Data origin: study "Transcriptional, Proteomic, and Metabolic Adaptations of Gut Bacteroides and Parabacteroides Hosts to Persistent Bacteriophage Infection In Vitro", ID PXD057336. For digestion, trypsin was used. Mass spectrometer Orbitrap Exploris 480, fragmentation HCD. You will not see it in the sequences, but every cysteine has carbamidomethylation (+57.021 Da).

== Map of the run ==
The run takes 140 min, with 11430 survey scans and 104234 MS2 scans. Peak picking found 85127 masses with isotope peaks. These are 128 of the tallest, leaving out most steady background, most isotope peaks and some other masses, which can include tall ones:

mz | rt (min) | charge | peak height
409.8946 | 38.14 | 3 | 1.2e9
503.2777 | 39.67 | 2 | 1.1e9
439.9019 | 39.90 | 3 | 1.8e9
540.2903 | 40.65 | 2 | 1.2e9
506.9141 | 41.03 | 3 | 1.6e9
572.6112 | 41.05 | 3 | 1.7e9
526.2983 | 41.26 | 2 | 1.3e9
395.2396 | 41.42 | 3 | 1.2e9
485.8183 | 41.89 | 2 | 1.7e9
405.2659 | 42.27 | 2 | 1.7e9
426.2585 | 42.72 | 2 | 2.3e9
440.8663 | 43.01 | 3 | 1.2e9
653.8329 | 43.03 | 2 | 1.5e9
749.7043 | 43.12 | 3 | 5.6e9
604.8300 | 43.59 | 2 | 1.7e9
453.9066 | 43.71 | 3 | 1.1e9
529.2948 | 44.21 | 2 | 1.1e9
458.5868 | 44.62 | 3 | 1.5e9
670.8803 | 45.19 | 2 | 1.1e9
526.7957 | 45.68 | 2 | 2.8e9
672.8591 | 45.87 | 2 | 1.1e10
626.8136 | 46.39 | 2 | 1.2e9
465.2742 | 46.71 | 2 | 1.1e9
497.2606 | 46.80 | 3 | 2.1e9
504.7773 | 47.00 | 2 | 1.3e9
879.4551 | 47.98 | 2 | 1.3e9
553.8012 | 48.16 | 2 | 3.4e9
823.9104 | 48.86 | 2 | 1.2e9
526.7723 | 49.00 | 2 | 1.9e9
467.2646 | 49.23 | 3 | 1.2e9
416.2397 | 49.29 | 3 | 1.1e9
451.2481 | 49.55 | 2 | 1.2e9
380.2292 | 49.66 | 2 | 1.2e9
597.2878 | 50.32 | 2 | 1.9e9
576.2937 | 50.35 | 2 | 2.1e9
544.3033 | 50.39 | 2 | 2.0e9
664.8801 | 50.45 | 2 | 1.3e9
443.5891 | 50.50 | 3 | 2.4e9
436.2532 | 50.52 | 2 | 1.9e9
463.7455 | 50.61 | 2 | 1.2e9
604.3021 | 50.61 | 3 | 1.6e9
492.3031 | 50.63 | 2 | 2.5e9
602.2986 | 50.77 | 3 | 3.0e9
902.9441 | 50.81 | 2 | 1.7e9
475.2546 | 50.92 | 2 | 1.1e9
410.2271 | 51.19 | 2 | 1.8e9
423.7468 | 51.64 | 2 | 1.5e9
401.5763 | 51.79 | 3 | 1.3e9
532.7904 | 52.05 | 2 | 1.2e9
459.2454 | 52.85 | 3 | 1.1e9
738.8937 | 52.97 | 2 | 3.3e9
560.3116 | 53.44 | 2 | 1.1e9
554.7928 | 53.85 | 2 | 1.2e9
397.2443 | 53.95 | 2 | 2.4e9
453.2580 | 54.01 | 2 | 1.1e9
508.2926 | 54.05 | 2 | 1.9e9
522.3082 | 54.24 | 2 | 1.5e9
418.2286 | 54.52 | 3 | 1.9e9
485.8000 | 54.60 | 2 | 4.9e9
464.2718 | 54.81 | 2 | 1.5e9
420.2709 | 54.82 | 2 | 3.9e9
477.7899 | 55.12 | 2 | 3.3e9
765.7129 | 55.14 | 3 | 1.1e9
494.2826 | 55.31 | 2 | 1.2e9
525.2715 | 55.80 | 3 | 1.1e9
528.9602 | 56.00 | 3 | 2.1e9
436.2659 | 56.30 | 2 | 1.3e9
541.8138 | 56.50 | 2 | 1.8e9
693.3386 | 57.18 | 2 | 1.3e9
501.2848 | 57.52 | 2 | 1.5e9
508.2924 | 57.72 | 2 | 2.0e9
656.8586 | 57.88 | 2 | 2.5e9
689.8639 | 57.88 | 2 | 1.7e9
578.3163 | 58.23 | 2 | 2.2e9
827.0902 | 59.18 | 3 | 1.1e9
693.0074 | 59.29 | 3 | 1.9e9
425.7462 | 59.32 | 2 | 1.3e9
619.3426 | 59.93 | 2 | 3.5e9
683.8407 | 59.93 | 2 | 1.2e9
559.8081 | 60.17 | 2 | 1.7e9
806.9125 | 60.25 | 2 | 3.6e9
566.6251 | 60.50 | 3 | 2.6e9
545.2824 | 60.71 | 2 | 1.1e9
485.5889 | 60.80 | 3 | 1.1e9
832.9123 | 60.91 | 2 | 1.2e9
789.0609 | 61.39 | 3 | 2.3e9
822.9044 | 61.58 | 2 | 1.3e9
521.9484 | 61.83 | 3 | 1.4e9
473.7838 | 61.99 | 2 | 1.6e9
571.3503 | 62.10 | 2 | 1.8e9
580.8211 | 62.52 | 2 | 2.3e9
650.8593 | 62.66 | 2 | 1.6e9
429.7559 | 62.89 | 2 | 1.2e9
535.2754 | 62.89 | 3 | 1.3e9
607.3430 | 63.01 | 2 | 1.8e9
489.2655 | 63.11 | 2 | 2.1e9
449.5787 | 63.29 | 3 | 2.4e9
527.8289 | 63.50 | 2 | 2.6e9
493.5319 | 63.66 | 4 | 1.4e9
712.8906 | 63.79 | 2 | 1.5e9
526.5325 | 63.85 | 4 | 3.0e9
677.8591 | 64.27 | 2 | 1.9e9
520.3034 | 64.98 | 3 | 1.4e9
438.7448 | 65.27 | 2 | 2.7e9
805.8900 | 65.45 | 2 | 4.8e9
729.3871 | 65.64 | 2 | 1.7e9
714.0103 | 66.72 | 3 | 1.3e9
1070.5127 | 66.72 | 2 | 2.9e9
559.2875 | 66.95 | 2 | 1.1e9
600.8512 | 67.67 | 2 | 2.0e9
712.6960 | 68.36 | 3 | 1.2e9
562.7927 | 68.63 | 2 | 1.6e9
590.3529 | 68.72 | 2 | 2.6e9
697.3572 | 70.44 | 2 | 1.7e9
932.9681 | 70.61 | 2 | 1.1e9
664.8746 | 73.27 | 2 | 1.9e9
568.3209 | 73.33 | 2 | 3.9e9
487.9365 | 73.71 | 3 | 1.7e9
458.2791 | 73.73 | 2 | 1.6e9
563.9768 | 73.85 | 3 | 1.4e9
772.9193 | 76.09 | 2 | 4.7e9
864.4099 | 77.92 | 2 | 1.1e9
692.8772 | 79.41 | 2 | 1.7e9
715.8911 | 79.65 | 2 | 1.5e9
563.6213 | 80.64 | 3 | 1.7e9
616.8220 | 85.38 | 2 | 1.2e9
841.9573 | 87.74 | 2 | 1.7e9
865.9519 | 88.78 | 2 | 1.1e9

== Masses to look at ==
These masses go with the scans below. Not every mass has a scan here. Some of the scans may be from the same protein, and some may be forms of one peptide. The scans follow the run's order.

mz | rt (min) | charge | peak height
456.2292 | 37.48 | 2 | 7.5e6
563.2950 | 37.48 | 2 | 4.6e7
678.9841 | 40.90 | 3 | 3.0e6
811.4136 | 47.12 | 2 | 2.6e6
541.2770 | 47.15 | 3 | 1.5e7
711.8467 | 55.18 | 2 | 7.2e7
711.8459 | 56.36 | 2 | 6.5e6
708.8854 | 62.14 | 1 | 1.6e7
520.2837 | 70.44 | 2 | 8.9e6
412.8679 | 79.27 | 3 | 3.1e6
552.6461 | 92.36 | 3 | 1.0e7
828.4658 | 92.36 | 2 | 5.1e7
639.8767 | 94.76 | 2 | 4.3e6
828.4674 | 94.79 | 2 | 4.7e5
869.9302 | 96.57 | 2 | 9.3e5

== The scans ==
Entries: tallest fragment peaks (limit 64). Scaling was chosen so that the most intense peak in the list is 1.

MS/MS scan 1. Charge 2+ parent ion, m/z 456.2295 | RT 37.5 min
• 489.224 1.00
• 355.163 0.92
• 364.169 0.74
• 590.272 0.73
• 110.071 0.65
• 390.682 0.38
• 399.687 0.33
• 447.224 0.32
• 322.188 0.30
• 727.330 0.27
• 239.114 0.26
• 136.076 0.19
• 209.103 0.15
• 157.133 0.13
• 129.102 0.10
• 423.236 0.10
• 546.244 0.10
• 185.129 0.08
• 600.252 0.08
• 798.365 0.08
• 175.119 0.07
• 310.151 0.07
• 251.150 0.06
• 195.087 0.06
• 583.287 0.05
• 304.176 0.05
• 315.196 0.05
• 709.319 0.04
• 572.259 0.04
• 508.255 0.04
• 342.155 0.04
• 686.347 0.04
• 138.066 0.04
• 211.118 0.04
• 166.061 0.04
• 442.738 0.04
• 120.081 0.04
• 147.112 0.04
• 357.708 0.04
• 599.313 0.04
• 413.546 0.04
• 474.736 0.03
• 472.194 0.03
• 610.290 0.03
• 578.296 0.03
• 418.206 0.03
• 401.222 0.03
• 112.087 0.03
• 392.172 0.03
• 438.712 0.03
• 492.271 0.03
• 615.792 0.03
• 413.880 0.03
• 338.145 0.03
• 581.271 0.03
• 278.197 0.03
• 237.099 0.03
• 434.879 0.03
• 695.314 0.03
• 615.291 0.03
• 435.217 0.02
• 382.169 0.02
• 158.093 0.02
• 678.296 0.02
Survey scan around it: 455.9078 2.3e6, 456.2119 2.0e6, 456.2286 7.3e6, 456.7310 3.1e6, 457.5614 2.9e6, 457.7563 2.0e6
Peptide call: IAHTPCGR (prob. 0.99)
Annotated peaks: 110.071 (H immonium); 112.087 (R-NH3 immonium); 157.133 (a2); 158.093 (y1-NH3); 175.119 (y1); 185.129 (b2); 209.103 (internal AH); 211.118 (internal HT-CO); 239.114 (internal HT); 304.176 (b3-H2O); 310.151 (internal AHT); 322.188 (b3); 355.163 (y6-H2O²⁺); 364.169 (y6²⁺); 390.682 (y7-H2O²⁺); 392.172 (y3); 399.687 (y7²⁺); 423.236 (b4); 447.224 (precursor-H2O²⁺); 472.194 (y4-NH3); 489.224 (y4); 572.259 (y5-H2O); 590.272 (y5); 709.319 (y6-H2O); 727.330 (y6); 798.365 (y7)

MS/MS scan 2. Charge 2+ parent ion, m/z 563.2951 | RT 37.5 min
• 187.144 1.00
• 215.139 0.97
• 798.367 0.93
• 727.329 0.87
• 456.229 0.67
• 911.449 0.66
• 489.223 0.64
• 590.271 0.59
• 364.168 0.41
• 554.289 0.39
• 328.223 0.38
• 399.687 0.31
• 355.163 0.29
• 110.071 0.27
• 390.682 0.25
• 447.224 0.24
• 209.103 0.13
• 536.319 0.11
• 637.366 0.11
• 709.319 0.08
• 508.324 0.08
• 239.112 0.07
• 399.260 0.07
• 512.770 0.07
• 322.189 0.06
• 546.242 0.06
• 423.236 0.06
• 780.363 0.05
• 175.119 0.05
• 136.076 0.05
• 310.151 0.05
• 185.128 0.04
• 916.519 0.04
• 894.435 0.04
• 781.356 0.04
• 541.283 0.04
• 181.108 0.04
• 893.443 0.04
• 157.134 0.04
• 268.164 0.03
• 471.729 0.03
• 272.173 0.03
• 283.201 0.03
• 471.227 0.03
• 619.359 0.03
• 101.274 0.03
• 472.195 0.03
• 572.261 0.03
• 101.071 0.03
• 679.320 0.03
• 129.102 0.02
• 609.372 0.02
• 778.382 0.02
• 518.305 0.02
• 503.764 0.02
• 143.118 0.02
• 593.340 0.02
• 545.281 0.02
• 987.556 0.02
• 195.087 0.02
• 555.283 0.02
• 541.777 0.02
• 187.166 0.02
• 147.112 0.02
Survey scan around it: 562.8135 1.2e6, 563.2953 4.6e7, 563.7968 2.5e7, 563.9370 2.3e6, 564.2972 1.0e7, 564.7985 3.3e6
Compared with scan 1, the neutral mass is about 214.13 Da heavier. The two peak together, so the shorter may have broken off the longer in the ion source. Recurring here: scan 1's y1, y4, y5, y6, y6²⁺, y7 and y7²⁺. Shifted by that mass: that scan's b2 to 399.260 (b4 here), b3 to 536.319 (b5 here), b4 to 637.366 (b6 here).
Peptide call: TIIAHTPCGR (prob. 0.99)
Annotated peaks: 110.071 (H immonium); 157.134 (internal IA-CO); 175.119 (y1); 181.108 (internal AH-CO); 185.128 (internal IA); 187.144 (a2); 209.103 (internal AH); 215.139 (b2); 239.112 (internal HT); 310.151 (internal AHT); 322.189 (internal IAH); 328.223 (b3); 355.163 (y6-H2O²⁺); 364.168 (y6²⁺); 390.682 (y7-H2O²⁺); 399.260 (b4); 399.687 (y7²⁺); 423.236 (internal IAHT); 447.224 (y8-H2O²⁺); 456.229 (y8²⁺); 472.195 (y4-NH3); 489.223 (y4); 503.764 (y9-H2O²⁺); 508.324 (a5); 512.770 (y9²⁺); 518.305 (b5-H2O); 536.319 (b5); 554.289 (precursor-H2O²⁺); 572.261 (y5-H2O); 590.271 (y5); 609.372 (a6); 619.359 (b6-H2O); 637.366 (b6); 709.319 (y6-H2O); 727.329 (y6); 780.363 (y7-H2O); 798.367 (y7); 893.443 (y8-H2O); 911.449 (y8)

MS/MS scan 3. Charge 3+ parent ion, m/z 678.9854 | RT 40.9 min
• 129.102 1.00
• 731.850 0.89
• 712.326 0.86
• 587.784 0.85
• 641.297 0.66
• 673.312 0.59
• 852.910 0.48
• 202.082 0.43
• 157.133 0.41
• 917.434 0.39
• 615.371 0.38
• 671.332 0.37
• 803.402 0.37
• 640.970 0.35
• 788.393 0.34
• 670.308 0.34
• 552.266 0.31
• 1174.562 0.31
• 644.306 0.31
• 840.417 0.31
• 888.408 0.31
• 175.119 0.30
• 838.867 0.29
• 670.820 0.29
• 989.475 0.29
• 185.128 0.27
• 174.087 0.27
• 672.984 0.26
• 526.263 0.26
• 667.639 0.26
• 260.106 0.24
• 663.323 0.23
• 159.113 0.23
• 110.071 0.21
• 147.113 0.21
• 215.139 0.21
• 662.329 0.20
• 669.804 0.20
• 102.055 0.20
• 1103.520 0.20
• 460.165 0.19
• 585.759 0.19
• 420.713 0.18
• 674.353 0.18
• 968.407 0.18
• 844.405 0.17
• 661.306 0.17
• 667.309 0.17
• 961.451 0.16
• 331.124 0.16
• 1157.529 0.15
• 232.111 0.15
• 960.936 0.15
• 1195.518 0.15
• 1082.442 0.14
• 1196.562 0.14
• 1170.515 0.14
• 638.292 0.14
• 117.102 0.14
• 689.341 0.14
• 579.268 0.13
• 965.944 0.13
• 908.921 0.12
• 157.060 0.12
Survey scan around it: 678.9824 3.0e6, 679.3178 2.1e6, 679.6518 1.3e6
Peptide call: NSEEIHEENLKADSYTR (prob. 0.99)
Annotated peaks: 102.055 (E immonium); 110.071 (H immonium); 174.087 (a2); 175.119 (y1); 202.082 (b2); 331.124 (b3); 420.713 (y7²⁺); 460.165 (b4); 526.263 (y4); 640.970 (y16³⁺); 641.297 (y5); 663.323 (y11²⁺); 672.984 (precursor-H2O³⁺); 673.312 (precursor-NH3³⁺); 712.326 (y6); 731.850 (y12²⁺); 788.393 (y13²⁺); 840.417 (y7); 844.405 (y14-NH3²⁺); 852.910 (y14²⁺); 908.921 (y15-NH3²⁺); 917.434 (y15²⁺); 960.936 (y16²⁺); 968.407 (b8); 1082.442 (b9); 1195.518 (b10)

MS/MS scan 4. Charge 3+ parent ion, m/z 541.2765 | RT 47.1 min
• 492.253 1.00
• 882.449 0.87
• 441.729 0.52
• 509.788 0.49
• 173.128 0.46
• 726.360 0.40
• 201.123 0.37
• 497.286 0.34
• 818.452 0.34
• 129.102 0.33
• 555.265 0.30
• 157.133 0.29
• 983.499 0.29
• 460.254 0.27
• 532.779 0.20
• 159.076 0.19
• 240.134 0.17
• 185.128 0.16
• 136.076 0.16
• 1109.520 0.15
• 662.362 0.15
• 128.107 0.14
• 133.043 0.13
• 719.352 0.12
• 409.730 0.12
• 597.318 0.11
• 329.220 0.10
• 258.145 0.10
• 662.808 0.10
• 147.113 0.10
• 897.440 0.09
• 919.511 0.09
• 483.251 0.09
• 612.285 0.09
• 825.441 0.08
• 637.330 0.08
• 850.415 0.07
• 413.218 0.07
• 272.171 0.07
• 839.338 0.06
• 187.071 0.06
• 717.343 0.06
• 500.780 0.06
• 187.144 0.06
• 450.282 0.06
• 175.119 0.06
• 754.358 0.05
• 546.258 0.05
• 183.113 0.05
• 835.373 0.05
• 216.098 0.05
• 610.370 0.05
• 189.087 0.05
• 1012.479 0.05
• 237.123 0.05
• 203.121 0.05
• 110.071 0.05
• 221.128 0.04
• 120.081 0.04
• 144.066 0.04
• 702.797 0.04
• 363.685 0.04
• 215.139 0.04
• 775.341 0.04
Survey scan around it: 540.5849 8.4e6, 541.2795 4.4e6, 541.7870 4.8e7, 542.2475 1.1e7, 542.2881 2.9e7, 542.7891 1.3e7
Peptide call: ALLTNPDGSYTDRAK (prob. 0.99)
Annotated peaks: 129.102 (y1-H2O); 136.076 (Y immonium); 147.113 (y1); 157.133 (a2); 185.128 (b2); 201.123 (y2-NH3); 546.258 (y10-H2O²⁺); 555.265 (y10²⁺); 612.285 (y11²⁺); 662.808 (y12²⁺); 719.352 (y13²⁺); 897.440 (y8); 1109.520 (y10)

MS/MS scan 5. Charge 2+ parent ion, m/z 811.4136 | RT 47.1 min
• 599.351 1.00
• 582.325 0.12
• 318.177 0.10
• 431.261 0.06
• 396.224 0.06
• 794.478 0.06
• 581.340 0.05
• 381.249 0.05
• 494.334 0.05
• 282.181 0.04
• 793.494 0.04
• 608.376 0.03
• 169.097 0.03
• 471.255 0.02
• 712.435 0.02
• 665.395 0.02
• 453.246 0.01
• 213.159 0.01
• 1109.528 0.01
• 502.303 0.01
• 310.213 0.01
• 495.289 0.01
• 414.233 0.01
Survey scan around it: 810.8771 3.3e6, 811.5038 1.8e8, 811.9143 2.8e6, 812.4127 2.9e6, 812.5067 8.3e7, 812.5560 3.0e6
Peptide call: ALLTNPDGSYTDRAK (prob. 0.60)
Annotated peaks: 381.249 (b4-H2O); 495.289 (b5-H2O); 1109.528 (y10)

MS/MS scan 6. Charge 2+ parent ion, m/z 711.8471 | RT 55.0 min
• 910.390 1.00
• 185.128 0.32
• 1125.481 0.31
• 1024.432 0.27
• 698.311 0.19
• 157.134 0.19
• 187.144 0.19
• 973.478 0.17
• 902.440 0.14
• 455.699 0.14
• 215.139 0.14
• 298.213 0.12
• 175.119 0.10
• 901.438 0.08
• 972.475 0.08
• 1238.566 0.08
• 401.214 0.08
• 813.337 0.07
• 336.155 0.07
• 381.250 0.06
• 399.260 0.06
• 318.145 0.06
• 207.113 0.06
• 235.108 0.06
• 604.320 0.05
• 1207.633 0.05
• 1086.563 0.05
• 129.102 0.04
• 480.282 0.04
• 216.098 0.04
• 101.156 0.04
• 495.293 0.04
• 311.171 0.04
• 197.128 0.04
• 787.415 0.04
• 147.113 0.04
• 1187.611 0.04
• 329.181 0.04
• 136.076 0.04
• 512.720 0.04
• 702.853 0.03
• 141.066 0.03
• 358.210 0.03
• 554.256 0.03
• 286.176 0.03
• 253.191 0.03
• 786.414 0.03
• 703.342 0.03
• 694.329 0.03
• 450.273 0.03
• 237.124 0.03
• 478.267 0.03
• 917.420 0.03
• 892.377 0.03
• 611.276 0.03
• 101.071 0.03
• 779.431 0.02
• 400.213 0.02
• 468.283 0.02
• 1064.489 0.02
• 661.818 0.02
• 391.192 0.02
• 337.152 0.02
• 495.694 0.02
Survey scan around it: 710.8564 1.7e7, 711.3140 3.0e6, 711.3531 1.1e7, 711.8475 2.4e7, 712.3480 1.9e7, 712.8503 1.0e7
Compared with scan 4, the neutral mass is about 199.13 Da lighter. Recurring here: scan 4's b2. Shifted by that mass, divided by the ion's charge: that scan's y8 to 698.311 (y6 here), y10 to 910.390 (y8 here), y10²⁺ to 455.699 (y8²⁺ here), y11²⁺ to 512.720 (y9²⁺ here).
Peptide call: ALLTNPDGSYTDR (prob. 0.99)
Annotated peaks: 136.076 (Y immonium); 157.134 (a2); 175.119 (y1); 185.128 (b2); 216.098 (internal TN); 298.213 (b3); 311.171 (internal LTN-H2O); 329.181 (internal LTN); 381.250 (b4-H2O); 391.192 (y3); 399.260 (b4); 455.699 (y8²⁺); 495.293 (b5-H2O); 512.720 (y9²⁺); 554.256 (y4); 611.276 (y11-NH3²⁺); 698.311 (y6); 813.337 (y7); 892.377 (y8-H2O); 910.390 (y8); 1024.432 (y9); 1125.481 (y10); 1238.566 (y11)
Apparently also in the isolation window: TIANDKLADYGLK [z=2] - 147.113 (y1); 215.139 (b2); 286.176 (b3); 480.282 (y4); 779.431 (y7); 1207.633 (y11)

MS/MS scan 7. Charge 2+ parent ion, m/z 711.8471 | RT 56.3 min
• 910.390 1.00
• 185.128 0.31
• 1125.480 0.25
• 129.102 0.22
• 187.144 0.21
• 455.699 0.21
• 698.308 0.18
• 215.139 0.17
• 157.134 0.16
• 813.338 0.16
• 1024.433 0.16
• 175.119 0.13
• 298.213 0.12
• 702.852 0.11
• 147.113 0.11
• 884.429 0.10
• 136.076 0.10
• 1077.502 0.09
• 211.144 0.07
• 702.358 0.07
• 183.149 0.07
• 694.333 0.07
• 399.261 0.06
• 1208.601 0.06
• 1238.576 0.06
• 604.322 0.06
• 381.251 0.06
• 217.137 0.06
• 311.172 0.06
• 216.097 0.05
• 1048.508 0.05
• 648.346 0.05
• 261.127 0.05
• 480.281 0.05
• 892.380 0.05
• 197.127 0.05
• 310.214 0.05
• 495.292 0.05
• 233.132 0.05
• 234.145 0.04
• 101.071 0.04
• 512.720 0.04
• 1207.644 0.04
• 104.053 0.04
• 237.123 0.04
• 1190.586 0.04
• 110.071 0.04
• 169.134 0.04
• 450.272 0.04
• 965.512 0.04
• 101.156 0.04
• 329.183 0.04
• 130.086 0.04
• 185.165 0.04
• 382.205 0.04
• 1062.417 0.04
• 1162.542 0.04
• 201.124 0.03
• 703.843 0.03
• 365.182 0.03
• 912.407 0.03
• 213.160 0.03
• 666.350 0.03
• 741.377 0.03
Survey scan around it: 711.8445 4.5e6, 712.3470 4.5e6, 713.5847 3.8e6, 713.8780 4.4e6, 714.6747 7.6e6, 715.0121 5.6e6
The same precursor as scan 6. The peaks in common include scan 6's y6, y7, y8, y8²⁺, y9, y9²⁺, y10 and y11.
Peptide call: ALLTNPDGSYTDR (prob. 0.99)
Annotated peaks: 136.076 (Y immonium); 157.134 (a2); 175.119 (y1); 185.128 (b2); 187.144 (internal LT-CO); 197.127 (internal LT-H2O); 215.139 (internal LT); 216.097 (internal TN); 298.213 (b3); 311.172 (internal LTN-H2O); 329.183 (internal LTN); 381.251 (b4-H2O); 399.261 (b4); 455.699 (y8²⁺); 495.292 (b5-H2O); 512.720 (y9²⁺); 698.308 (y6); 813.338 (y7); 892.380 (y8-H2O); 910.390 (y8); 1024.433 (y9); 1125.480 (y10); 1238.576 (y11)

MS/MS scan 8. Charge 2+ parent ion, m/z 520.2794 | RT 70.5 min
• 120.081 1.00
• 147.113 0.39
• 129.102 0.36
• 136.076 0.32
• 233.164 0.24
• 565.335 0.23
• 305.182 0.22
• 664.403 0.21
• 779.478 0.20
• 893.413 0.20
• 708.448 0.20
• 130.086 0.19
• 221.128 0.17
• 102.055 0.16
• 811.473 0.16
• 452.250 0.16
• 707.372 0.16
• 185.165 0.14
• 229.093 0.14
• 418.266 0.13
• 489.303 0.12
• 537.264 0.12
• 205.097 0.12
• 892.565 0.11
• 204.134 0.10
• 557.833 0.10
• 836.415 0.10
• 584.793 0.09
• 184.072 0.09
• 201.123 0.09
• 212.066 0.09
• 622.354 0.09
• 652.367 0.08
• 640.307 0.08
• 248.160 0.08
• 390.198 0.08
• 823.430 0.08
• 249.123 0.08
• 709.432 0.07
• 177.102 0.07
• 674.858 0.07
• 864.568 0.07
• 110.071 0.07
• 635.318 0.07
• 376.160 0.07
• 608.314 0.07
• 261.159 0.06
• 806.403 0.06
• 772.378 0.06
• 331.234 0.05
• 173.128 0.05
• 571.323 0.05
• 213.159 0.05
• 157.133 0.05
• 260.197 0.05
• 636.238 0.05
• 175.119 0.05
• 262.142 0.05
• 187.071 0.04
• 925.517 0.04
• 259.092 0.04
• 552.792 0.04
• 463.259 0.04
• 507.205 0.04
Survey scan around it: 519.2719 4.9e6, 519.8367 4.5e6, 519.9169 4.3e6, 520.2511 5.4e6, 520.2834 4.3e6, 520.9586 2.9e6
Peptide call: NNFVIFGTK (prob. 0.90)
Annotated peaks: 120.081 (F immonium); 129.102 (y1-H2O); 130.086 (y1-NH3); 147.113 (y1); 212.066 (b2-NH3); 229.093 (b2); 248.160 (y2); 305.182 (y3); 376.160 (b3); 452.250 (y4); 463.259 (y8²⁺); 565.335 (y5); 664.403 (y6); 811.473 (y7); 925.517 (y8)
Apparently also in the isolation window: TFEEEVGNYALTGK [z=3] - 204.134 (y2); 249.123 (b2); 418.266 (y4); 489.303 (y5); 507.205 (b4); 652.367 (y6); 823.430 (y8)

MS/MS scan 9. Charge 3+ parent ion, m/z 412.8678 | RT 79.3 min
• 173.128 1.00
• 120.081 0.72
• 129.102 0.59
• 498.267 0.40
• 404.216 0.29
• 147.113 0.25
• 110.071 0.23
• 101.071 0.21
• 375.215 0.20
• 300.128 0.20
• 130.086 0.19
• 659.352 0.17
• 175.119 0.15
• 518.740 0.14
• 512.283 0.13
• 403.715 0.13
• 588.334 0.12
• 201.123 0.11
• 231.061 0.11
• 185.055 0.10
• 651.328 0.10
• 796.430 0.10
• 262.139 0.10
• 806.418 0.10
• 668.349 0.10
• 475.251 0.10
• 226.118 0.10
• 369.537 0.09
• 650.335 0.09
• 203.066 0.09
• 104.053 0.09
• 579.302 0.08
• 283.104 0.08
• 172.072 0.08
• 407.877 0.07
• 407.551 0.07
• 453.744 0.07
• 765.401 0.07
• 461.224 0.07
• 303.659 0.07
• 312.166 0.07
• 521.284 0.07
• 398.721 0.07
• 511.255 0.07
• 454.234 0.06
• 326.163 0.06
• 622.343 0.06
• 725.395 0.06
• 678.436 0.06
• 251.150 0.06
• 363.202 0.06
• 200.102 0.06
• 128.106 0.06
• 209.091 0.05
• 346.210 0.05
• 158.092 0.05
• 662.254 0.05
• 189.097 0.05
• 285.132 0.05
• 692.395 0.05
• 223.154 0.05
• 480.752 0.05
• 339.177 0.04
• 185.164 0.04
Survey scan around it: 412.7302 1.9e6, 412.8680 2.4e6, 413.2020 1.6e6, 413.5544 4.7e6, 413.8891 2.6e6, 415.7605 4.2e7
Peptide call: SIDDFFHIDK (prob. 0.99)
Annotated peaks: 110.071 (H immonium); 120.081 (F immonium); 129.102 (y1-H2O); 130.086 (y1-NH3); 147.113 (y1); 173.128 (a2); 201.123 (b2); 262.139 (y2); 403.715 (y6²⁺); 461.224 (y7²⁺); 512.283 (y4); 518.740 (y8²⁺); 659.352 (y5); 806.418 (y6)
Apparently also in the isolation window: DKAQAHIEAGAK [z=3] - 346.210 (y4); 475.251 (y5); 588.334 (y6); 725.395 (y7); 796.430 (y8)

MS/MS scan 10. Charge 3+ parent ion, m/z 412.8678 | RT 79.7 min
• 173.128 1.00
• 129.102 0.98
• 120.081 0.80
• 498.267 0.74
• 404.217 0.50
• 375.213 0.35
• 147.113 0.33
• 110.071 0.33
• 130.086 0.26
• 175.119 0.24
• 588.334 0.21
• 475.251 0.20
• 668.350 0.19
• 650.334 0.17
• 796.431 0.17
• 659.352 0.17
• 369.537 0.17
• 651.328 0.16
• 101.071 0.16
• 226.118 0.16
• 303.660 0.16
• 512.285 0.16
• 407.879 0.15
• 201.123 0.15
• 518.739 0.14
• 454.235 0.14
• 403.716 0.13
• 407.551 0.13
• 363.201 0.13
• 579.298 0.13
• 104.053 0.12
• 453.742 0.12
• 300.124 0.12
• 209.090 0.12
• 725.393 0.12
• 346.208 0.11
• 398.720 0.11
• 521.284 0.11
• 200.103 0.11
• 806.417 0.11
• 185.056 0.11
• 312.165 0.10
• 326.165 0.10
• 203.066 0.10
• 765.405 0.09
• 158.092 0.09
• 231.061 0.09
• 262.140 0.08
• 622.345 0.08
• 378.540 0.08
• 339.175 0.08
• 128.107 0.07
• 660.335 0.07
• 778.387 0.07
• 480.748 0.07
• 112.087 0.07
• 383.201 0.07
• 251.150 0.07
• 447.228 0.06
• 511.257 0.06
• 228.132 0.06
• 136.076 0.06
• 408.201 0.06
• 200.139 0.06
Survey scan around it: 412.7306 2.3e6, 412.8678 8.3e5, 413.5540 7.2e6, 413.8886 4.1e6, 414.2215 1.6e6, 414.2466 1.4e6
The same precursor as scan 9 and at about the same time. Recurring here: scan 9's b2, y1, y2, y4, y5, y6, y6²⁺ and y8²⁺.
Peptide call: SIDDFFHIDK (prob. 0.99)
Annotated peaks: 110.071 (H immonium); 120.081 (F immonium); 129.102 (y1-H2O); 130.086 (y1-NH3); 147.113 (y1); 173.128 (a2); 201.123 (b2); 262.140 (y2); 403.716 (y6²⁺); 512.285 (y4); 518.739 (y8²⁺); 659.352 (y5); 806.417 (y6)
Apparently also in the isolation window: DKAQAHIEAGAK [z=3] - 346.208 (y4); 475.251 (y5); 588.334 (y6); 725.393 (y7); 796.431 (y8)

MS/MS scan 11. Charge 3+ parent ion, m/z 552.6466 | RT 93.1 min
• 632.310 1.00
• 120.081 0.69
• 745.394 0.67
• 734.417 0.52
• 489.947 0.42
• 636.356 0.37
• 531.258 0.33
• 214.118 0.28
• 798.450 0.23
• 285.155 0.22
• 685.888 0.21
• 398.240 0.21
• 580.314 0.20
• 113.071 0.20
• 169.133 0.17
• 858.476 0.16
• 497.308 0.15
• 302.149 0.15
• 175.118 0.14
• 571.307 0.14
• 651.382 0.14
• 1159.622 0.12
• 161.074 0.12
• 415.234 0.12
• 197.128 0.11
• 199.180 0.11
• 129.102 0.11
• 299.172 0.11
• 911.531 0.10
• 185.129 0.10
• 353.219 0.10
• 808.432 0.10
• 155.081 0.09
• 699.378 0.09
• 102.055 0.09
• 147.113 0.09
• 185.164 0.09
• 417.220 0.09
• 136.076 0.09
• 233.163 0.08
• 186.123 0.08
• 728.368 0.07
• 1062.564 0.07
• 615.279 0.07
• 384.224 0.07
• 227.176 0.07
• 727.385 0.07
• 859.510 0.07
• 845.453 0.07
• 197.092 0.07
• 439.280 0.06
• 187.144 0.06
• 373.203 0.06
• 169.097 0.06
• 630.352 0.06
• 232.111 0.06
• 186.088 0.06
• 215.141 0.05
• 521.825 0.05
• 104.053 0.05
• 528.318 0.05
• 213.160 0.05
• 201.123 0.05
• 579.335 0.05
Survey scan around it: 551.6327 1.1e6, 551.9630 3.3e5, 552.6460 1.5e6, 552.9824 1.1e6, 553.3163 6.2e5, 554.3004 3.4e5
Peptide call: VNAIVPGFLLTNQNR (prob. 0.99)
Annotated peaks: 120.081 (F immonium); 155.081 (internal PG); 169.133 (internal VP-CO); 175.118 (y1); 185.129 (internal AI); 185.164 (internal IV-CO); 186.088 (internal NA); 186.123 (a2); 197.092 (b2-NH3); 197.128 (internal VP); 199.180 (internal LL-CO); 213.160 (internal IV); 214.118 (b2); 227.176 (internal LL); 285.155 (b3); 299.172 (internal NAI); 302.149 (internal PGF); 373.203 (y6²⁺); 398.240 (b4); 415.234 (internal PGFL); 417.220 (y3); 497.308 (b5); 528.318 (internal PGFLL); 531.258 (y4); 571.307 (y10-H2O²⁺); 580.314 (y10²⁺); 615.279 (y5-NH3); 632.310 (y5); 651.382 (b7); 727.385 (y6-H2O); 728.368 (y6-NH3); 745.394 (y6); 798.450 (b8); 858.476 (y7); 911.531 (b9); 1062.564 (y9); 1159.622 (y10)

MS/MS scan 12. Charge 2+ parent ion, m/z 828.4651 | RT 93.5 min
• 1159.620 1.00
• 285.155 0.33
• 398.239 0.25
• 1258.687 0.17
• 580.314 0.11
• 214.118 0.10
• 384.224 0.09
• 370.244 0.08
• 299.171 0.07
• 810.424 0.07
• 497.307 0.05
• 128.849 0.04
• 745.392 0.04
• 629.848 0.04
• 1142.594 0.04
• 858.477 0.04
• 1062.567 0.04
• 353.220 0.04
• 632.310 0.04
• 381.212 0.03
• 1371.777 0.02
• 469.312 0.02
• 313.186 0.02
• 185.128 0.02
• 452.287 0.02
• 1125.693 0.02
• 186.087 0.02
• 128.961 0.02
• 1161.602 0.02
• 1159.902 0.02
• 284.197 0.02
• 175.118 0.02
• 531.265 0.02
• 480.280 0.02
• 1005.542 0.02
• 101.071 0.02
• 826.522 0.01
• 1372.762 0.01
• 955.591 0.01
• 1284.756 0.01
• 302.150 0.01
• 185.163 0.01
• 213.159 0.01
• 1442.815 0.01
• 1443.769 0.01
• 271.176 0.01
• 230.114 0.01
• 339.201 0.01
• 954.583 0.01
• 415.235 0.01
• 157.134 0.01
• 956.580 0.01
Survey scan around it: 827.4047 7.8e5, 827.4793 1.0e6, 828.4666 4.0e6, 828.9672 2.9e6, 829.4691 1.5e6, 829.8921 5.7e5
Same neutral mass as scan 11, in a different charge state and at about the same time. The peaks in common include that scan's y1, y4, y5, y6, y7, y9, y10 and y10²⁺.
Peptide call: VNAIVPGFLLTNQNR (prob. 0.99)
Annotated peaks: 101.071 (Q immonium); 157.134 (internal AI-CO); 175.118 (y1); 185.128 (internal AI); 185.163 (internal IV-CO); 186.087 (internal NA); 213.159 (internal IV); 214.118 (b2); 284.197 (internal AIV); 285.155 (b3); 299.171 (internal NAI); 302.150 (internal PGF); 370.244 (a4); 381.212 (b4-NH3); 398.239 (b4); 415.235 (internal PGFL); 469.312 (a5); 480.280 (b5-NH3); 497.307 (b5); 531.265 (y4); 580.314 (y10²⁺); 629.848 (y11²⁺); 632.310 (y5); 745.392 (y6); 858.477 (y7); 1005.542 (y8); 1062.567 (y9); 1142.594 (y10-NH3); 1159.620 (y10); 1258.687 (y11); 1371.777 (y12); 1442.815 (y13)

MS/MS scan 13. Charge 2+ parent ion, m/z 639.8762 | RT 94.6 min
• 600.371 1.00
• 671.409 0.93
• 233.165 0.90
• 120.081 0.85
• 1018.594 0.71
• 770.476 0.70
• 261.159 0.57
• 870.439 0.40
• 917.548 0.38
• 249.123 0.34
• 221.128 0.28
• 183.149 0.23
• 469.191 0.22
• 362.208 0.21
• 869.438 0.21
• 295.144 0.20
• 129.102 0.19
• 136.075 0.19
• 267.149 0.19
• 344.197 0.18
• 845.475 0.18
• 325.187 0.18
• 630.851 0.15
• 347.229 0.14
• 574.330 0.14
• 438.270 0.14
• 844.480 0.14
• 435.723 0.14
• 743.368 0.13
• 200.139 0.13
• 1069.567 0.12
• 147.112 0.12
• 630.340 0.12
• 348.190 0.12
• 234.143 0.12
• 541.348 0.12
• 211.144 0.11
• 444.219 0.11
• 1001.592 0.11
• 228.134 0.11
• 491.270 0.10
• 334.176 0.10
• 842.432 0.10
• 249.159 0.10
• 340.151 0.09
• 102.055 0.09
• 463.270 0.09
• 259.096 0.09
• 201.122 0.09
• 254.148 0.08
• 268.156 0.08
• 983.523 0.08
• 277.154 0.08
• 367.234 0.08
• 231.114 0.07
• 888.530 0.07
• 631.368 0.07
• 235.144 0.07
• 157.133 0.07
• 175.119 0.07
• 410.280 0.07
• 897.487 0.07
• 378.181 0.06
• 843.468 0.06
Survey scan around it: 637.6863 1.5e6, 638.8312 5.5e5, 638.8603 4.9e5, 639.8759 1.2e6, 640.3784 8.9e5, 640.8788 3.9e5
Peptide call: LFTFVAPGVLSK (prob. 0.99)
Annotated peaks: 120.081 (F immonium); 129.102 (y1-H2O); 147.112 (y1); 201.122 (internal LS); 221.128 (internal FT-CO); 231.114 (internal FT-H2O); 233.165 (a2); 234.143 (y2); 249.123 (internal FT); 254.148 (internal PGV); 261.159 (b2); 325.187 (internal VAPG); 344.197 (b3-H2O); 347.229 (y3); 348.190 (internal TFV); 362.208 (b3); 367.234 (internal PGVL); 491.270 (b4-H2O); 574.330 (y11-H2O²⁺); 600.371 (y6); 631.368 (precursor-NH3²⁺); 671.409 (y7); 770.476 (y8); 917.548 (y9); 1018.594 (y10)

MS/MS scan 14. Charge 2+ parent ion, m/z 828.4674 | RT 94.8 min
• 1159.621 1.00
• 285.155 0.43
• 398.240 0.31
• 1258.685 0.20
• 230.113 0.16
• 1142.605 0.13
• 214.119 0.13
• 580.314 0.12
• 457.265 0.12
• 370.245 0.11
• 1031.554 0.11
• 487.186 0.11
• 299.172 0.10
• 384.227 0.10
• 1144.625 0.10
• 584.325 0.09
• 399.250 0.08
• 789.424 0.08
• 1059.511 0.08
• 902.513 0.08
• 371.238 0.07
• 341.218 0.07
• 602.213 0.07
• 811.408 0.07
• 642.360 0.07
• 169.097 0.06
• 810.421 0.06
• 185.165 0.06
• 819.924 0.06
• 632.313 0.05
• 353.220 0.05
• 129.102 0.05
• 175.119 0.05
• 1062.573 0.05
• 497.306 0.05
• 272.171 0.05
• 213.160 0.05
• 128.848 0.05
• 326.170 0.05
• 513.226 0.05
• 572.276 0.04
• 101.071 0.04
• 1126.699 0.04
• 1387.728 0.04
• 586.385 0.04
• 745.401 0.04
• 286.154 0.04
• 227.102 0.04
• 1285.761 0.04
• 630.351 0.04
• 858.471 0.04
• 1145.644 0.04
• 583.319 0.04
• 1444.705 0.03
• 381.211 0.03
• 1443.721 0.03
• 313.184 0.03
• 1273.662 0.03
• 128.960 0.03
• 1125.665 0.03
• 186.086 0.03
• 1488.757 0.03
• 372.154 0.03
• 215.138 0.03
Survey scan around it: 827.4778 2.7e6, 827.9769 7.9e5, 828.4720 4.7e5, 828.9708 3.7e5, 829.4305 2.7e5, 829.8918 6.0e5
Same neutral mass as scan 11, at another charge, but 2 min later. Shared peaks include scan 11's b5, y1, y5, y6, y7, y9, y10 and y10²⁺.
Peptide call: VNAIVPGFLLTNQNR (prob. 0.99)
Annotated peaks: 101.071 (Q immonium); 175.119 (y1); 185.165 (internal IV-CO); 186.086 (internal NA); 213.160 (internal IV); 214.119 (b2); 215.138 (internal LT); 285.155 (b3); 299.172 (internal NAI); 370.245 (a4); 381.211 (b4-NH3); 398.240 (b4); 497.306 (b5); 580.314 (y10²⁺); 632.313 (y5); 745.401 (y6); 858.471 (y7); 1062.573 (y9); 1125.665 (b11); 1159.621 (y10); 1258.685 (y11)

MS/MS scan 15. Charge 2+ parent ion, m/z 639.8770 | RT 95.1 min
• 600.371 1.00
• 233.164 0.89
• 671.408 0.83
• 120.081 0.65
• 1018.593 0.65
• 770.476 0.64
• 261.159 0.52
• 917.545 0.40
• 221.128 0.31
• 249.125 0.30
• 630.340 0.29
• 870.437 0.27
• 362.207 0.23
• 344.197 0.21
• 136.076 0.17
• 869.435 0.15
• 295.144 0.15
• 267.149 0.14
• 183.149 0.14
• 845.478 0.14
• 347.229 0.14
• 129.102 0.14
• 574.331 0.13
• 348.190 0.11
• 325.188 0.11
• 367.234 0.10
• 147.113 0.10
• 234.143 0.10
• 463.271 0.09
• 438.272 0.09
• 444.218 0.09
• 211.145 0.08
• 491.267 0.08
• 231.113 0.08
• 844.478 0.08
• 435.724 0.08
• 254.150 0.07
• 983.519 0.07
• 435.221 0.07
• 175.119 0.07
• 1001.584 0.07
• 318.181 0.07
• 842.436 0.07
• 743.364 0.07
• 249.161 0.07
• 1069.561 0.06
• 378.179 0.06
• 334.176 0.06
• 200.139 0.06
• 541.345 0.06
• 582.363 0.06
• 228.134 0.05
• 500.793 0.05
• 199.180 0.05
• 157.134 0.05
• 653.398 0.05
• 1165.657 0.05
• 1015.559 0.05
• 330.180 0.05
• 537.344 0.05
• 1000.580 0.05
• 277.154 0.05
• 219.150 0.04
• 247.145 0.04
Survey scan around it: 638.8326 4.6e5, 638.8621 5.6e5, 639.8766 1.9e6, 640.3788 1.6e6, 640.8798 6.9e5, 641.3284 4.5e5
Same precursor as scan 13 and at about the same time. The peaks in common include scan 13's y1, y2, y3, y6, y7, y8, y9 and y10.
Peptide call: LFTFVAPGVLSK (prob. 0.99)
Annotated peaks: 120.081 (F immonium); 129.102 (y1-H2O); 147.113 (y1); 219.150 (internal FV-CO); 221.128 (internal FT-CO); 231.113 (internal FT-H2O); 233.164 (a2); 234.143 (y2); 247.145 (internal FV); 249.125 (internal FT); 254.150 (internal PGV); 261.159 (b2); 318.181 (internal FVA); 325.188 (internal VAPG); 330.180 (internal TFV-H2O); 344.197 (b3-H2O); 347.229 (y3); 348.190 (internal TFV); 362.207 (b3); 367.234 (internal PGVL); 491.267 (b4-H2O); 500.793 (y10-H2O²⁺); 574.331 (y11-H2O²⁺); 582.363 (y6-H2O); 600.371 (y6); 653.398 (y7-H2O); 671.408 (y7); 770.476 (y8); 917.545 (y9); 1000.580 (y10-H2O); 1018.593 (y10); 1165.657 (y11)

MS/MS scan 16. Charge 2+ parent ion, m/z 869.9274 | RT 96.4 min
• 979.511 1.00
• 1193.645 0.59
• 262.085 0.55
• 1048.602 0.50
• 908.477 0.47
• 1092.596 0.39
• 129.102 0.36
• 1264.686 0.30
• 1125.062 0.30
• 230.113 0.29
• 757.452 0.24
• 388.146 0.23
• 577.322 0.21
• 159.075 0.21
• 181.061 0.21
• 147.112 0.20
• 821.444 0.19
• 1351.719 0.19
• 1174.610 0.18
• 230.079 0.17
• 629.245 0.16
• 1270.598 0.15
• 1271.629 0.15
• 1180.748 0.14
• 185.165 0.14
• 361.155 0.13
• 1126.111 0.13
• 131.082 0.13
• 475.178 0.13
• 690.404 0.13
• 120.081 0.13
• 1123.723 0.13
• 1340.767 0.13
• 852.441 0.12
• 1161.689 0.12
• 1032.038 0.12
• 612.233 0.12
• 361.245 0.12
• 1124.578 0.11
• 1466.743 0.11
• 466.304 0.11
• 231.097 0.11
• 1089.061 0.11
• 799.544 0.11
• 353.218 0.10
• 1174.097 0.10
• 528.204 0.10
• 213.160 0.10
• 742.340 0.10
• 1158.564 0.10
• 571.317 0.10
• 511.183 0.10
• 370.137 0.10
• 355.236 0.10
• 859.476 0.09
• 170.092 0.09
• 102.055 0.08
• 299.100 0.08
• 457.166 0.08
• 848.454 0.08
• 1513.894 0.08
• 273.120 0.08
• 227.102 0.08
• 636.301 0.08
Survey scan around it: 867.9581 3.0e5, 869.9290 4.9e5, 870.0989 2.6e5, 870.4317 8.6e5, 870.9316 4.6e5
Peptide call: SANDSATIASMLSETLK (prob. 0.99)
Annotated peaks: 102.055 (E immonium); 129.102 (y1-H2O); 131.082 (a2); 147.112 (y1); 159.075 (b2); 230.079 (internal ND); 231.097 (internal ET); 273.120 (b3); 361.245 (y3); 370.137 (b4-H2O); 388.146 (b4); 457.166 (b5-H2O); 475.178 (b5); 528.204 (b6-H2O); 577.322 (y5); 690.404 (y6); 742.340 (b8-H2O); 821.444 (y7); 908.477 (y8); 979.511 (y9); 1092.596 (y10); 1193.645 (y11); 1264.686 (y12); 1351.719 (y13); 1466.743 (y14)

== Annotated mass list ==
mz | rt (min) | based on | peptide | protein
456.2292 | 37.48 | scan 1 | IAHTPCGR | Oxidoreductase, short chain dehydrogenase/reductase family protein (A0A139KSN1)
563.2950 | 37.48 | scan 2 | TIIAHTPCGR | Oxidoreductase, short chain dehydrogenase/reductase family protein (A0A139KSN1)
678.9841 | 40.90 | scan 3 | NSEEIHEENLKADSYTR | Uncharacterized protein (A0A412P8J3)
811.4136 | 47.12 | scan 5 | ALLTNPDGSYTDRAK (uncertain) | Oxidoreductase, short chain dehydrogenase/reductase family protein (A0A139KSN1), if the peptide is right
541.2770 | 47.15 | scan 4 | ALLTNPDGSYTDRAK | Oxidoreductase, short chain dehydrogenase/reductase family protein (A0A139KSN1)
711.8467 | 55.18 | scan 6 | ALLTNPDGSYTDR | Oxidoreductase, short chain dehydrogenase/reductase family protein (A0A139KSN1)
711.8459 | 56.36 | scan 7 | ALLTNPDGSYTDR | Oxidoreductase, short chain dehydrogenase/reductase family protein (A0A139KSN1)
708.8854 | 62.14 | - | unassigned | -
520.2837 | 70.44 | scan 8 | NNFVIFGTK | Uncharacterized protein (A0A412P8J3)
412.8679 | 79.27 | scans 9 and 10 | SIDDFFHIDK | Uncharacterized protein (A0A412P8J3)
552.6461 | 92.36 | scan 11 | VNAIVPGFLLTNQNR | Oxidoreductase, short chain dehydrogenase/reductase family protein (A0A139KSN1)
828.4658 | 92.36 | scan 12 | VNAIVPGFLLTNQNR | Oxidoreductase, short chain dehydrogenase/reductase family protein (A0A139KSN1)
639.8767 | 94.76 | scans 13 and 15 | LFTFVAPGVLSK | Uncharacterized protein (A0A412P8J3)
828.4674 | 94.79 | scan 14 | VNAIVPGFLLTNQNR | Oxidoreductase, short chain dehydrogenase/reductase family protein (A0A139KSN1)
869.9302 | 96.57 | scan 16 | SANDSATIASMLSETLK | Uncharacterized protein (A0A412P8J3)

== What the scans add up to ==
- Scans 1, 2, 4, 6, 7, 11, 12 and 14: 5 peptides of Oxidoreductase, short chain dehydrogenase/reductase family protein (HMPREF2531_04810, A0A139KSN1, Bacteroides intestinalis). These scans cover residues 192-231 of its 269 residues. Scan 5 may belong here too.
- Scans 3, 8, 9, 10, 13, 15 and 16: 5 peptides of Uncharacterized protein (DWX27_12250, A0A412P8J3, Bacteroides intestinalis). These scans cover residues 26-42, 272-283, 420-428, 788-797 and 864-880 of its 1056 residues.